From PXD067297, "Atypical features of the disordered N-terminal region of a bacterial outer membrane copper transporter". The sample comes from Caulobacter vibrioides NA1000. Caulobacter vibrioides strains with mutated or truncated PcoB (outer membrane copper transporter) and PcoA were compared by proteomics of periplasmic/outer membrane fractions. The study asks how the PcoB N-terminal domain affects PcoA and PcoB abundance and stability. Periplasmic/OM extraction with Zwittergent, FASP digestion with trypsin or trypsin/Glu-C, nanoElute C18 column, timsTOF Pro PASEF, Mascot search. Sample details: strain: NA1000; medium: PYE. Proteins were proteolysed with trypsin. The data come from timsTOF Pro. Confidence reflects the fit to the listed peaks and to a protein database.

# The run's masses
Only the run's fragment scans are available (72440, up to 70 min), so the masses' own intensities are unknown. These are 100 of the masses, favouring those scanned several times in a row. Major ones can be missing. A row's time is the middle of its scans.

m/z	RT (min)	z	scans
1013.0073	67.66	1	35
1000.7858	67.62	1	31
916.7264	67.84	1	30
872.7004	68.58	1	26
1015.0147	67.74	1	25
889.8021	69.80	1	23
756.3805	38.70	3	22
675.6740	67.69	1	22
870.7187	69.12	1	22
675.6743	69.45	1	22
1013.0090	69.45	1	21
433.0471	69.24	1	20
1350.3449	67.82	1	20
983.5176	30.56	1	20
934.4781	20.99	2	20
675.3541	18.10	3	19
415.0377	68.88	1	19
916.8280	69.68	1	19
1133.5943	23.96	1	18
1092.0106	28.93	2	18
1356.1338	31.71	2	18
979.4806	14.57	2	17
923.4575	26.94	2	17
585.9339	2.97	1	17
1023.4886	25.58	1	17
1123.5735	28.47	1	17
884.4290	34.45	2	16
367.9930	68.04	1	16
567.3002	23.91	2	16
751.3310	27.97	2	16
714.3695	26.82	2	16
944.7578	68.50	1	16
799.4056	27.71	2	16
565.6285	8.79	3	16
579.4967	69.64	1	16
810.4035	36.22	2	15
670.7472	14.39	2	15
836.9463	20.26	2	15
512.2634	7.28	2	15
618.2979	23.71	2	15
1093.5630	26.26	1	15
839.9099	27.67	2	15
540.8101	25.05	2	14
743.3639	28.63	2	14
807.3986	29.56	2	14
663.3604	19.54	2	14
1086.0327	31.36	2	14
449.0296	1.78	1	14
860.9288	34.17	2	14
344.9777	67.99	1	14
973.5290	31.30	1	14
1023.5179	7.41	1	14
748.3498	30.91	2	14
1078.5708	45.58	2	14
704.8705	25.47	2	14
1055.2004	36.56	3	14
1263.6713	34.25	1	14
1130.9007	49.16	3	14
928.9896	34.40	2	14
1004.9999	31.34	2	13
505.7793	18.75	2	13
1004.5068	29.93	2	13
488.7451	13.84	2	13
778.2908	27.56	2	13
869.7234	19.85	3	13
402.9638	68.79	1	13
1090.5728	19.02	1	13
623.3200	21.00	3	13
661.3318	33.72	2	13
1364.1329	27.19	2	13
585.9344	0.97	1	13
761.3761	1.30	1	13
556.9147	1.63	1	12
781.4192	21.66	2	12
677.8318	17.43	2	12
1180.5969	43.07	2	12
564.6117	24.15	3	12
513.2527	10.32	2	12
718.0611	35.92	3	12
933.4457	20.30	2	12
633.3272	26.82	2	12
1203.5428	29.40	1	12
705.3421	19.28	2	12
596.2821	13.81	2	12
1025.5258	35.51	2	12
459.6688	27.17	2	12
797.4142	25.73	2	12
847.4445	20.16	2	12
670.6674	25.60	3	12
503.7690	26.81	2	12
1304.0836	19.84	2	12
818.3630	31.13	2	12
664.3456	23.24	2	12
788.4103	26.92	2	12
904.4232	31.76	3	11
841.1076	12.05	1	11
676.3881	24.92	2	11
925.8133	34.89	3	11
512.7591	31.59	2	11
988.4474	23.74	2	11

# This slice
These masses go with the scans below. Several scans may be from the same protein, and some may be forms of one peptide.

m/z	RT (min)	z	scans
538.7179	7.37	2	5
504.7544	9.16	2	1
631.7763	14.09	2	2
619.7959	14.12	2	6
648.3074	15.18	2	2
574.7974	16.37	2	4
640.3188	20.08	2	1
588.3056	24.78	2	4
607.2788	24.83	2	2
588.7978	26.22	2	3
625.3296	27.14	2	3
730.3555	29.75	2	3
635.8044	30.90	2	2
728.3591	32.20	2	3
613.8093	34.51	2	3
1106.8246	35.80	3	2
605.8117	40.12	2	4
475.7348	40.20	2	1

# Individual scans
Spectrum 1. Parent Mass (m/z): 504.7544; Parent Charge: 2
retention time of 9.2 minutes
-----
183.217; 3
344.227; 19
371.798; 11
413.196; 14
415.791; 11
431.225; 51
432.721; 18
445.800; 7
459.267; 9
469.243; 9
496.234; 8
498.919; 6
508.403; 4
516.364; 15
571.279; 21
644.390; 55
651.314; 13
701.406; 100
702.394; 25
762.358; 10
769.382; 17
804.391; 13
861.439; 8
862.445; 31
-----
Top candidate: FC[Carbamidomethyl]GGKVANR
Confidence: 0.99
Competing matches: none in contention
From: OAR protein (CCNA_00974, A0A0H3C6X0)
Interpreted peaks:
  431.23 y8 2+
  459.27 y4
  496.23 p-NH3 2+
  644.39 y6
  701.41 y7
  861.44 y8

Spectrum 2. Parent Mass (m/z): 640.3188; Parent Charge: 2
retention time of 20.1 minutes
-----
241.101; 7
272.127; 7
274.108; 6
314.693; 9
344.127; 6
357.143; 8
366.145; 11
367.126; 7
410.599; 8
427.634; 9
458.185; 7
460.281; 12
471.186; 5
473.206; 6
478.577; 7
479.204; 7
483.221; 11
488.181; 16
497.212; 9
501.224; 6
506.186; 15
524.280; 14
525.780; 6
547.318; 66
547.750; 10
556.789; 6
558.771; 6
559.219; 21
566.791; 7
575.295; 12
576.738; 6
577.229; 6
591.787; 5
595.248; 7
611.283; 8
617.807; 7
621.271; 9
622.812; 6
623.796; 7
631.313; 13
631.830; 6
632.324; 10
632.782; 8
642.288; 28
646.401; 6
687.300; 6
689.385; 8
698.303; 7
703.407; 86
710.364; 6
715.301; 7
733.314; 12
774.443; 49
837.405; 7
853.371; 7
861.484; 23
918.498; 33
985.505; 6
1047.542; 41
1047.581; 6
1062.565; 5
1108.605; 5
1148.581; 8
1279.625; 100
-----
Top candidate: MTEGSAGVSATLR
Confidence: 0.99
Competing matches: none in contention
From: Conserved transmembrane protein (CCNA_02679, A0A0H3CCQ7)
Interpreted peaks:
  314.69 y6-H2O 2+
  344.13 b3-H2O
  460.28 y4
  488.18 b5-H2O
  506.19 b5
  524.28 y11 2+
  547.32 y5
  559.22 b6-H2O
  577.23 b6
  631.31 p-H2O 2+
  703.41 y7
  715.30 b8-H2O
  733.31 b8
  774.44 y8
  861.48 y9
  918.50 y10
  1047.54 y11
  1148.58 y12
  1279.63 p

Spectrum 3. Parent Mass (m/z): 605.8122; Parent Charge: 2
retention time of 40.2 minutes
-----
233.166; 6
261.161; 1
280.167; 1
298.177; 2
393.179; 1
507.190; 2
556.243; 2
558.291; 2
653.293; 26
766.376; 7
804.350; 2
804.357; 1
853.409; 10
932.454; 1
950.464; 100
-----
Top candidate: FIPSLPYMDK
Confidence: 0.99
Competing matches: none in contention
From: OAR protein (CCNA_00974, A0A0H3C6X0)
Interpreted peaks:
  233.17 a2
  261.16 b2
  280.17 internal IPS-H2O
  298.18 internal IPS
  393.18 y3
  507.19 internal PYMD
  556.24 y4
  558.29 internal PSLPY
  653.29 y5
  766.38 y6
  853.41 y7
  932.45 y8-H2O
  950.46 y8

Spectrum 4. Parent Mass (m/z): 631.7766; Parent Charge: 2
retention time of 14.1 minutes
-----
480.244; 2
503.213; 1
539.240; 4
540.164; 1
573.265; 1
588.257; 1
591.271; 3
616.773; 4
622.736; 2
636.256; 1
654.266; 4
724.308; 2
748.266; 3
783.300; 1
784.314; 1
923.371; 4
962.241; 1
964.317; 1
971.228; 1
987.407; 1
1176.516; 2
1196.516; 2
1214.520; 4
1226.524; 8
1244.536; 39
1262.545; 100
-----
Top candidate: SGIEKDEFGEK, carrying an aluminium ion in place of three protons (+23.958 Da) at an undetermined site
Confidence: 0.40
Competing matches: none in contention
From: OAR protein (CCNA_00974, A0A0H3C6X0), if the peptide is right
Interpreted peaks:
  480.24 y4
  503.21 y8 2+
  539.24 b5
  588.26 y10 2+
  591.27 y5-H2O
  636.26 b6-H2O
  654.27 b6
  724.31 y6
  783.30 b7
  987.41 b9
  1262.55 p

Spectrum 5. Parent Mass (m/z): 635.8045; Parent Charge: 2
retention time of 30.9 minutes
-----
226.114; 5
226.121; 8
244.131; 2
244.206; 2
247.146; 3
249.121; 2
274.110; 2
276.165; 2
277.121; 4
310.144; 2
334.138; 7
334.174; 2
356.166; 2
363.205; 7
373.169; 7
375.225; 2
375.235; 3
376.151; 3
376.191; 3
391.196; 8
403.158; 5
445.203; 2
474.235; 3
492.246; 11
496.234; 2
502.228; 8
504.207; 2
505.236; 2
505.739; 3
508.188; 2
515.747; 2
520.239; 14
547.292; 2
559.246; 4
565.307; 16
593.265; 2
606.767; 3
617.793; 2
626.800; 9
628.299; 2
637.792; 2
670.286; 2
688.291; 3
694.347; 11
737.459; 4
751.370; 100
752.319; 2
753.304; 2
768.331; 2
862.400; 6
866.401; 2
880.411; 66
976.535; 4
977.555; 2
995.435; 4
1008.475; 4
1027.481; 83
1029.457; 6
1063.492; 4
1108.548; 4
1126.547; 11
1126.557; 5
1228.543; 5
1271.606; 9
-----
Top candidate: GSVFEGEW[Trp->Kynurenin]VTR
Confidence: 0.90
Competing matches: none in contention
From: OAR protein (CCNA_00974, A0A0H3C6X0)
Interpreted peaks:
  226.12 b3-H2O
  244.13 b3
  276.17 y2
  334.14 internal FEG
  334.17 internal SVF
  363.21 a4
  375.24 y3
  376.19 y6 2+
  391.20 b4
  492.25 a5
  502.23 b5-H2O
  505.24 y8-H2O 2+
  505.74 y8-NH3 2+
  520.24 b5
  547.29 y4-H2O
  559.25 b6-H2O
  565.31 y4
  626.80 p-H2O 2+
  688.29 b7-H2O
  694.35 y5
  751.37 y6
  862.40 y7-H2O
  880.41 y7
  995.44 b9
  1027.48 y8
  1108.55 y9-H2O
  1126.56 y9

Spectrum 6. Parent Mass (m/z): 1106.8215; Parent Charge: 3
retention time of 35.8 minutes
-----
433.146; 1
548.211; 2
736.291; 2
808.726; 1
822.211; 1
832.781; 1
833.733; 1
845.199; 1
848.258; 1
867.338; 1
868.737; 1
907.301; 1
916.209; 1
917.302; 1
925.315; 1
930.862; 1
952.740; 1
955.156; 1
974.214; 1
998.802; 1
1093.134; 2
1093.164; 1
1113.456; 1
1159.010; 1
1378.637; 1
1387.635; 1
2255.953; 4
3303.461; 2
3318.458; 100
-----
Top candidate: no peptide assigned

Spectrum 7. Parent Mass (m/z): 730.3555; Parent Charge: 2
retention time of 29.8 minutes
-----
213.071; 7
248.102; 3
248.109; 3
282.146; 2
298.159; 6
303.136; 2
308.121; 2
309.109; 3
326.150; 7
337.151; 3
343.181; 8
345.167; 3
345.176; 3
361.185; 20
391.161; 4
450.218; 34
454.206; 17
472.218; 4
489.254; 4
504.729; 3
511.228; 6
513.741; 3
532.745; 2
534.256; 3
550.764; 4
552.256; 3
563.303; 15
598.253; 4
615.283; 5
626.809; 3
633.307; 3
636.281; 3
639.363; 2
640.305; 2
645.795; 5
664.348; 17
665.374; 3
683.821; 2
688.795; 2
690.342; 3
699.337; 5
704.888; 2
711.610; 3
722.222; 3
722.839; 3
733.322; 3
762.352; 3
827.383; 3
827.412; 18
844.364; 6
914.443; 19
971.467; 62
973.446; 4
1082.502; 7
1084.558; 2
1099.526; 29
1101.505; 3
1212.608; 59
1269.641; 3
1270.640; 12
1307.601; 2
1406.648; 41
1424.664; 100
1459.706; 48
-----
Top candidate: W[Trp->Kynurenin]GLQGSYTISESK
Confidence: 0.90
Competing matches: none in contention
From: OAR protein (CCNA_00974, A0A0H3C6X0)
Interpreted peaks:
  248.10 b2
  308.12 internal GSY
  343.18 b3-H2O
  345.18 y3-H2O
  361.19 b3
  450.22 y4
  472.22 b4-NH3
  563.30 y5
  615.28 b6-H2O
  626.81 y12-NH3 2+
  633.31 b6
  664.35 y6
  827.41 y7
  914.44 y8
  971.47 y9
  1082.50 y10-NH3
  1099.53 y10
  1212.61 y11
  1269.64 y12
  1459.71 p

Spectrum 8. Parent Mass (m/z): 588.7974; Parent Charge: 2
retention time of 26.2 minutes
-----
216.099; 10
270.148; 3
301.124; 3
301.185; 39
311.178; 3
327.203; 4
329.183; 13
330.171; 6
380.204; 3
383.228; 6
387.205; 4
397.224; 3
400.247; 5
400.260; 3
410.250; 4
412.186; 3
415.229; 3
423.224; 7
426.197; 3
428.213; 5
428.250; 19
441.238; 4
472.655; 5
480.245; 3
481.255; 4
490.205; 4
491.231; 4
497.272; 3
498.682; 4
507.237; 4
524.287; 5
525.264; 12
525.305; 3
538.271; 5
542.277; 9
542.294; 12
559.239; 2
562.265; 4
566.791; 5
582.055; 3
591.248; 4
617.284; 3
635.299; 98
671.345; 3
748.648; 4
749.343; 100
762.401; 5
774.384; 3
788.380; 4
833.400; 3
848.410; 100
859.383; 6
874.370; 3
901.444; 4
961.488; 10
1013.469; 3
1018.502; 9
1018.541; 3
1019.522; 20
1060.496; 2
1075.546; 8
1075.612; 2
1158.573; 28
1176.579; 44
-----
Top candidate: TGGLVNPDFQ[Deamidated]K
Confidence: 0.98
Competing matches: none in contention
From: OAR protein (CCNA_00974, A0A0H3C6X0)
Interpreted peaks:
  216.10 b3
  301.19 a4
  327.20 internal LVN
  329.18 b4
  423.22 y3
  426.20 internal VNPD
  428.25 b5
  481.26 y8 2+
  524.29 b6-H2O
  525.26 b6-NH3
  538.27 y10 2+
  542.29 b6
  617.28 y5-H2O
  635.30 y5
  749.34 y6
  848.41 y7
  901.44 b9
  961.49 y8
  1013.47 b10-NH3
  1018.50 y9
  1075.55 y10

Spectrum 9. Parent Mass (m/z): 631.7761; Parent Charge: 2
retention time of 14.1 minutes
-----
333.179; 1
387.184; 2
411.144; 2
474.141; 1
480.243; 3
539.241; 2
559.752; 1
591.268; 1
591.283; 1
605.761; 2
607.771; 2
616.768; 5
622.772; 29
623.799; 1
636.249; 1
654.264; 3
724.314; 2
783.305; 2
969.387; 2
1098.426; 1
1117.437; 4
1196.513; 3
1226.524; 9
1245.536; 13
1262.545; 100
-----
Top candidate: SGIEKDEFGEK + an aluminium ion in place of three protons (+23.958 Da) (site open)
Confidence: 0.75
Competing matches: none in contention
From: OAR protein (CCNA_00974, A0A0H3C6X0), if the peptide is right
Interpreted peaks:
  333.18 y3
  411.14 b4
  480.24 y4
  539.24 b5
  559.75 y9 2+
  591.28 y5-H2O
  622.77 p-H2O 2+
  636.25 b6-H2O
  654.26 b6
  724.31 y6
  783.31 b7
  969.39 b9-H2O
  1098.43 b10-H2O
  1262.55 p

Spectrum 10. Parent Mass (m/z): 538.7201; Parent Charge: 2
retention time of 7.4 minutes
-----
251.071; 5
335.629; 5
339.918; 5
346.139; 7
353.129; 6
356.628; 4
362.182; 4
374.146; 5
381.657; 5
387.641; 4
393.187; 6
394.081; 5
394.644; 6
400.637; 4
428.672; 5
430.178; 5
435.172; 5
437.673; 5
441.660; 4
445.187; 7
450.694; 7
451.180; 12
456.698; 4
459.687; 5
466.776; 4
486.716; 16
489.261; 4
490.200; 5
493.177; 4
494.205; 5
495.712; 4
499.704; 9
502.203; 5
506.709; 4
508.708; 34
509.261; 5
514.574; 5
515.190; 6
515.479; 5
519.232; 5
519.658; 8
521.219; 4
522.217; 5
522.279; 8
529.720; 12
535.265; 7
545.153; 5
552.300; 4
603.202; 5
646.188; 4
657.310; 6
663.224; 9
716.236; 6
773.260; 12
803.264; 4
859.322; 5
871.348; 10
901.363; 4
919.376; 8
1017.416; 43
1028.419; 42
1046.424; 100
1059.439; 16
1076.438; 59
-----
Top candidate: none found

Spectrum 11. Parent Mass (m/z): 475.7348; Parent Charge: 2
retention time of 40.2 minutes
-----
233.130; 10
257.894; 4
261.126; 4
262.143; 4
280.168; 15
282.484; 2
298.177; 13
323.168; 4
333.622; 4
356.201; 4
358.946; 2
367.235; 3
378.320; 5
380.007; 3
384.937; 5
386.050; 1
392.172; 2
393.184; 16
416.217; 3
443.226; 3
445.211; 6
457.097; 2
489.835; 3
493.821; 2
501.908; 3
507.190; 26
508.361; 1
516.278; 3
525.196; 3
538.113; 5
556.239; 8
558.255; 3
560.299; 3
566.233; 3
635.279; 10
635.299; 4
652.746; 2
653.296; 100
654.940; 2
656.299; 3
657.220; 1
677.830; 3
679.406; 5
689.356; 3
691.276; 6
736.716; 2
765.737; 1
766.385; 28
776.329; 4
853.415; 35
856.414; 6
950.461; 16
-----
Compared with scan 3, this peptide measures about 260.15 Da lighter. Shared peaks include that scan's y3, y4, y5, y6 and y7.
Top candidate: PSLPYMDK
Confidence: 0.99
Competing matches: none in contention
From: OAR protein (CCNA_00974, A0A0H3C6X0)
Interpreted peaks:
  233.13 internal PY-CO
  261.13 internal PY
  262.14 y2
  280.17 b3-H2O
  298.18 b3
  393.18 y3
  507.19 internal PYMD
  556.24 y4
  635.28 y5-H2O
  653.30 y5
  766.39 y6
  853.42 y7

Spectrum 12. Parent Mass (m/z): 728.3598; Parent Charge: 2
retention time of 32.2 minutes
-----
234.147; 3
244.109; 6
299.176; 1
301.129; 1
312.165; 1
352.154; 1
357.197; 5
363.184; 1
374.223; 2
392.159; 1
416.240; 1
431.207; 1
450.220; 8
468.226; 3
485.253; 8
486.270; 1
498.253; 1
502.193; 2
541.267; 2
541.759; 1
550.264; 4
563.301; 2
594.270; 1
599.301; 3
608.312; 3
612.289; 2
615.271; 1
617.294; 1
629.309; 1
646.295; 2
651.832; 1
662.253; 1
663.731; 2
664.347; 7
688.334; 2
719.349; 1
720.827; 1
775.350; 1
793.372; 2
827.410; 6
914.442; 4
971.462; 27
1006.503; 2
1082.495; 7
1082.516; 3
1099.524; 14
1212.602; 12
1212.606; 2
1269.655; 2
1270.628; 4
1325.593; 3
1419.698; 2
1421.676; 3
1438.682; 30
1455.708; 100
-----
Relative to scan 7, this peptide measures about 3.99 Da lighter. Shared peaks include scan 7's y5, y6, y7, y8, y9, y10, y11 and y12. Shifted by that mass: that scan's b2 to 244.11, b3 to 357.20, b6 to 629.31.
Top candidate: WGLQGSYTISESK
Confidence: 0.99
Competing matches: none in contention
From: OAR protein (CCNA_00974, A0A0H3C6X0)
Interpreted peaks:
  234.15 y2
  244.11 b2
  357.20 b3
  363.18 y3
  450.22 y4
  468.23 b4-NH3
  485.25 b4
  541.27 y10-H2O 2+
  541.76 y10-NH3 2+
  550.26 y10 2+
  563.30 y5
  612.29 b6-NH3
  629.31 b6
  664.35 y6
  719.35 p-H2O 2+
  775.35 b7-NH3
  827.41 y7
  914.44 y8
  971.46 y9
  1006.50 b9
  1082.50 y10-NH3
  1099.52 y10
  1212.61 y11
  1269.66 y12
  1455.71 p

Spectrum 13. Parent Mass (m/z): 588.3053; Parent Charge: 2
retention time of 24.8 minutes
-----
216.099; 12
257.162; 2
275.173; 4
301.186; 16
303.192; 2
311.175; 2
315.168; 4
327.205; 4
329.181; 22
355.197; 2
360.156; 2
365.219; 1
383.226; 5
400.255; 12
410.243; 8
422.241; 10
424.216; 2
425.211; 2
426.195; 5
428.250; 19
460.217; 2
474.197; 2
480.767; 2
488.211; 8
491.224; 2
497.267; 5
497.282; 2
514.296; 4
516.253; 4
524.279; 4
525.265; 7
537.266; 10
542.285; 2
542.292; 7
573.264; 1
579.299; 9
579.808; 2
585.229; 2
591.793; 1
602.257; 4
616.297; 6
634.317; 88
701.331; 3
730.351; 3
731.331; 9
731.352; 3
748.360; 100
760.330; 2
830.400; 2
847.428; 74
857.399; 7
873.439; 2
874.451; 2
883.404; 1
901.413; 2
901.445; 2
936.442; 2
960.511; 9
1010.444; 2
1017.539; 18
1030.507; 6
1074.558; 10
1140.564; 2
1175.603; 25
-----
Compared with scan 8, this peptide measures about 0.98 Da lighter. Shared peaks include that scan's b3, b4, b5, b6 and b9. Moved by the same mass: that scan's y3 to 422.24, y5 to 634.32, y6 to 748.36, y7 to 847.43, y8 to 960.51.
Top candidate: TGGLVNPDFQK
Confidence: 0.99
Competing matches: none in contention
From: OAR protein (CCNA_00974, A0A0H3C6X0)
Interpreted peaks:
  216.10 b3
  257.16 y2-H2O
  275.17 y2
  301.19 a4
  311.18 b4-H2O
  327.21 internal LVN
  329.18 b4
  360.16 internal PDF
  400.26 a5
  410.24 b5-H2O
  422.24 y3
  424.22 y7 2+
  426.20 internal VNPD
  428.25 b5
  474.20 internal NPDF
  480.77 y8 2+
  488.21 internal PDFQ
  514.30 a6
  524.28 b6-H2O
  525.27 b6-NH3
  537.27 y4
  542.29 b6
  579.30 p-H2O 2+
  616.30 y5-H2O
  634.32 y5
  730.35 y6-H2O
  731.33 y6-NH3
  748.36 y6
  830.40 y7-NH3
  847.43 y7
  901.45 b9
  960.51 y8
  1017.54 y9
  1074.56 y10
  1175.60 p

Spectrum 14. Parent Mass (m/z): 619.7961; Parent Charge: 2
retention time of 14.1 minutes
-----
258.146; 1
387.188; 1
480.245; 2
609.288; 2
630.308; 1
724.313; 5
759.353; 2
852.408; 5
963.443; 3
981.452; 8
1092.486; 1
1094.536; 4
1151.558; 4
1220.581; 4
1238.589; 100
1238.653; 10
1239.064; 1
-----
Top candidate: SGIEKDEFGEK
Confidence: 0.99
Competing matches: none in contention
From: OAR protein (CCNA_00974, A0A0H3C6X0)
Interpreted peaks:
  258.15 b3
  387.19 b4
  480.25 y4
  609.29 y5
  630.31 b6
  724.31 y6
  759.35 b7
  852.41 y7
  963.44 b9
  981.45 y8
  1092.49 b10
  1094.54 y9
  1151.56 y10
  1238.59 p

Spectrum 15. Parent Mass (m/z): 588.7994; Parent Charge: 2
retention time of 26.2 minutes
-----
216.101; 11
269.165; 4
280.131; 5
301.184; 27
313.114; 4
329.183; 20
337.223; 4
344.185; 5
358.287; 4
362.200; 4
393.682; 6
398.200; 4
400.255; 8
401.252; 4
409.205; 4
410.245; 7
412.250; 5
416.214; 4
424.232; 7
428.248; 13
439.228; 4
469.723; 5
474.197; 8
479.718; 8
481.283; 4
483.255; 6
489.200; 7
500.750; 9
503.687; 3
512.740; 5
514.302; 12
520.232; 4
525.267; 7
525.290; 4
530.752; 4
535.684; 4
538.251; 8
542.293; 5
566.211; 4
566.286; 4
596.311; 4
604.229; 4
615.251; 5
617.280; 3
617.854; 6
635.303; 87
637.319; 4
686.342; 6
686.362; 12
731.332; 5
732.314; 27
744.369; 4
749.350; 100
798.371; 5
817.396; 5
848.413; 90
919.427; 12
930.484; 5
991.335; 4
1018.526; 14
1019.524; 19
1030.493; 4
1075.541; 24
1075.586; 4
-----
Same precursor as scan 8 and at about the same time. The peaks in common include that scan's b3, b4, b5, b6, y5, y6, y7 and y10.
Top candidate: TGGLVNPDFQ[Deamidated]K
Confidence: 0.95
Competing matches: none in contention
From: OAR protein (CCNA_00974, A0A0H3C6X0)
Interpreted peaks:
  216.10 b3
  329.18 b4
  400.26 a5
  410.25 b5-H2O
  428.25 b5
  474.20 internal NPDF
  489.20 internal PDFQ[Deamidated]
  500.75 y9-H2O 2+
  514.30 a6
  520.23 y4-H2O
  525.27 b6-NH3
  538.25 y4
  542.29 b6
  635.30 y5
  731.33 y6-H2O
  732.31 y6-NH3
  749.35 y6
  848.41 y7
  1018.53 y9
  1030.49 b10
  1075.54 y10

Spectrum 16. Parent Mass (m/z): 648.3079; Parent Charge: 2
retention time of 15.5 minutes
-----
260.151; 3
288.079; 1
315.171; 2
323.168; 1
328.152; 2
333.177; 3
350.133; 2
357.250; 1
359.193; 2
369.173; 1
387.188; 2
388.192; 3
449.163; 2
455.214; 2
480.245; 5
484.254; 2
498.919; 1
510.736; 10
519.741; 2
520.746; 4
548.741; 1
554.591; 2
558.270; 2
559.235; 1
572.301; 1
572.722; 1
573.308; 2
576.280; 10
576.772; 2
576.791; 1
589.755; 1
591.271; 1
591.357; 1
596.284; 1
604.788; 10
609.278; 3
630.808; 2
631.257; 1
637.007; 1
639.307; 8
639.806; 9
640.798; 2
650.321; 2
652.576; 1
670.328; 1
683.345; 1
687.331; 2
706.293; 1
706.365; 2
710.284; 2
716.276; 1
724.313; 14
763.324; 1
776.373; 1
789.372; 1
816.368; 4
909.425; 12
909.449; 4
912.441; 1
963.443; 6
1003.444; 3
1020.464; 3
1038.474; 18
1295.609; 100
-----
Relative to scan 14, the neutral mass is about 57.02 Da heavier. The peaks in common include scan 14's b4, y4 and y6. Moved by the same mass: that scan's b6 to 687.33, b7 to 816.37, b9 to 1020.46, y7 to 909.43, y8 to 1038.47.
Top candidate: SGIEK[Carbamidomethyl]DEFGEK
Confidence: 0.90
Competing matches: none in contention
From: OAR protein (CCNA_00974, A0A0H3C6X0)
Interpreted peaks:
  315.17 y3-H2O
  333.18 y3
  359.19 a4
  369.17 b4-H2O
  387.19 b4
  455.21 y7 2+
  480.25 y4
  510.74 b9 2+
  519.74 y8 2+
  559.24 internal EK[Carbamidomethyl]DE
  572.30 b5
  576.28 y9 2+
  591.27 y5-H2O
  596.28 y10-NH3 2+
  604.79 y10 2+
  639.31 p-H2O 2+
  639.81 p-H2O 2+ iso1
  687.33 b6
  724.31 y6
  816.37 b7
  909.43 y7
  963.44 b8
  1003.44 b9-NH3
  1020.46 b9
  1038.47 y8
  1295.61 p

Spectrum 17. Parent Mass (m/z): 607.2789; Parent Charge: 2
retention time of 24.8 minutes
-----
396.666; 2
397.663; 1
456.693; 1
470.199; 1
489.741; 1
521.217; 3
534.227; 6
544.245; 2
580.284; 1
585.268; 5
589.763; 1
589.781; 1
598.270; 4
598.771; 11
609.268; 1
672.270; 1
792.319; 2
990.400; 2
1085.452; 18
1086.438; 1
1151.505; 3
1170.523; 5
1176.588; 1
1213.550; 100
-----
Top candidate: TGGLVNPDFQK + a calcium ion in place of two protons (+37.947 Da) (site open)
Confidence: 0.40
Competing matches: none in contention
From: OAR protein (CCNA_00974, A0A0H3C6X0), if the peptide is right
Interpreted peaks:
  598.27 p-H2O 2+
  598.77 p-NH3 2+
  672.27 y5
  792.32 b8
  1213.55 p

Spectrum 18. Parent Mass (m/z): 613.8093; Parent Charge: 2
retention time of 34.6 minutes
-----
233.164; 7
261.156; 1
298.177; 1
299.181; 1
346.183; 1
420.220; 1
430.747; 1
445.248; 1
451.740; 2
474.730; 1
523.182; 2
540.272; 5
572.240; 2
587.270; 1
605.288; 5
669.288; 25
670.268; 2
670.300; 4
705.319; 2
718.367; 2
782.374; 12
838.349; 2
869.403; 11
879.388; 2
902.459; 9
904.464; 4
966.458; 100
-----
Against scan 3, this peptide measures about 15.99 Da heavier. Recurring here: scan 3's b2. Shifted by that mass: that scan's y4 to 572.24, y5 to 669.29, y6 to 782.37, y7 to 869.40, y8 to 966.46.
Top candidate: FIPSLPYM[Oxidation]DK
Confidence: 0.99
Competing matches: none in contention
From: OAR protein (CCNA_00974, A0A0H3C6X0)
Interpreted peaks:
  233.16 a2
  261.16 b2
  298.18 internal IPS
  445.25 b4
  474.73 y8-H2O 2+
  523.18 internal PYM[Oxidation]D
  540.27 y9 2+
  572.24 y4
  605.29 p-NH3 2+
  669.29 y5
  782.37 y6
  869.40 y7
  902.46 y8-CH4SO
  966.46 y8

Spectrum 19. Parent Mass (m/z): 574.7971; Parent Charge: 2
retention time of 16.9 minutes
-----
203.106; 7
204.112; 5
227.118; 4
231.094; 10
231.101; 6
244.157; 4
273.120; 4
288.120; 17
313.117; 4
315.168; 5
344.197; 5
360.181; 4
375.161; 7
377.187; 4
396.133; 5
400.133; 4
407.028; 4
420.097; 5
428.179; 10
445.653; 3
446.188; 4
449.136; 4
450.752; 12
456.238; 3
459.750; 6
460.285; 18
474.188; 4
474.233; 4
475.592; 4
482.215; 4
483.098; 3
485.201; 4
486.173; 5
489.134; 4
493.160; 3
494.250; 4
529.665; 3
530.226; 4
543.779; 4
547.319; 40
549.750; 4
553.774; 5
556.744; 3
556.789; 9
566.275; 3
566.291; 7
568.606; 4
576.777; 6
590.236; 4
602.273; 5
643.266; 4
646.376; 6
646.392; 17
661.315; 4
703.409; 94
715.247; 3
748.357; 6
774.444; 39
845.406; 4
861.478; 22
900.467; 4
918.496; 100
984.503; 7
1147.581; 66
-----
Relative to scan 2, the neutral mass is about 131.04 Da lighter. Recurring here: scan 2's y4, y5, y7, y8, y9 and y10. Moved by the same mass: that scan's b6 to 446.19 (b5 here), b8 to 602.27 (b7 here).
Top candidate: TEGSAGVSATLR
Confidence: 0.99
Competing matches: none in contention
From: Conserved transmembrane protein (CCNA_02679, A0A0H3CCQ7)
Interpreted peaks:
  203.11 a2
  231.10 b2
  273.12 internal GSAG
  288.12 b3
  315.17 internal SAGV
  428.18 b5-H2O
  446.19 b5
  450.75 y10-H2O 2+
  459.75 y10 2+
  460.29 y4
  485.20 b6-H2O
  547.32 y5
  566.29 p-NH3 2+
  602.27 b7
  646.39 y6
  703.41 y7
  774.44 y8
  861.48 y9
  918.50 y10

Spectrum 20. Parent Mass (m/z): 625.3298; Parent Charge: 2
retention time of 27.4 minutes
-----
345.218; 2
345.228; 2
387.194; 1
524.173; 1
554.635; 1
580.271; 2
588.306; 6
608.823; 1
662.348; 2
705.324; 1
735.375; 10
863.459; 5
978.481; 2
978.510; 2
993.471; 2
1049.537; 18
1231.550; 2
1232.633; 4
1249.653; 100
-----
Top candidate: SIADKFQDLGR
Confidence: 0.99
Competing matches: none in contention
From: Probable GTP-binding protein EngB (engB, B8H1E7)
Interpreted peaks:
  345.23 y3
  387.19 b4
  588.31 y5
  662.35 b6
  735.38 y6
  863.46 y7
  978.51 y8
  1049.54 y9
  1249.65 p

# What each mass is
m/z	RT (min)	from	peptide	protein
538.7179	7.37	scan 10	not assigned	-
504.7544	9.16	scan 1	FC[Carbamidomethyl]GGKVANR	OAR protein (A0A0H3C6X0)
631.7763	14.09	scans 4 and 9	SGIEKDEFGEK and an aluminium ion in place of three protons (+23.958 Da), position not fixed by the fragments (uncertain)	OAR protein (A0A0H3C6X0), if the peptide is right
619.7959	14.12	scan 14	SGIEKDEFGEK	OAR protein (A0A0H3C6X0)
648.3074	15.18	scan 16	SGIEK[Carbamidomethyl]DEFGEK	OAR protein (A0A0H3C6X0)
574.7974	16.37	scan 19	TEGSAGVSATLR	Conserved transmembrane protein (A0A0H3CCQ7)
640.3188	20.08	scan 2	MTEGSAGVSATLR	Conserved transmembrane protein (A0A0H3CCQ7)
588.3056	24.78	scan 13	TGGLVNPDFQK	OAR protein (A0A0H3C6X0)
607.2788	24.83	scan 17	TGGLVNPDFQK, carrying a calcium ion in place of two protons (+37.947 Da) at an undetermined site (only a guess)	OAR protein (A0A0H3C6X0), if the peptide is right
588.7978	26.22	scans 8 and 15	TGGLVNPDFQ[Deamidated]K	OAR protein (A0A0H3C6X0)
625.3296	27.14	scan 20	SIADKFQDLGR	engB
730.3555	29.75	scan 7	W[Trp->Kynurenin]GLQGSYTISESK	OAR protein (A0A0H3C6X0)
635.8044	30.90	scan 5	GSVFEGEW[Trp->Kynurenin]VTR	OAR protein (A0A0H3C6X0)
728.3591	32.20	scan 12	WGLQGSYTISESK	OAR protein (A0A0H3C6X0)
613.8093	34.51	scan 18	FIPSLPYM[Oxidation]DK	OAR protein (A0A0H3C6X0)
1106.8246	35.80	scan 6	not assigned	-
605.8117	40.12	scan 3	FIPSLPYMDK	OAR protein (A0A0H3C6X0)
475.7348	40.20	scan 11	PSLPYMDK	OAR protein (A0A0H3C6X0)

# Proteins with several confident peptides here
- Scans 1, 3, 5, 7, 8, 11, 12, 13, 14, 15, 16 and 18: 7 peptides of OAR protein (CCNA_00974, A0A0H3C6X0). These scans cover residues 841-853, 956-975, 988-997 and 1016-1037 of its 1055 residues. Scans 4, 9 and 17 may belong here too.
- Scans 2 and 19: 2 peptides of Conserved transmembrane protein (CCNA_02679, A0A0H3CCQ7). These scans cover residues 1-13 of its 250 residues.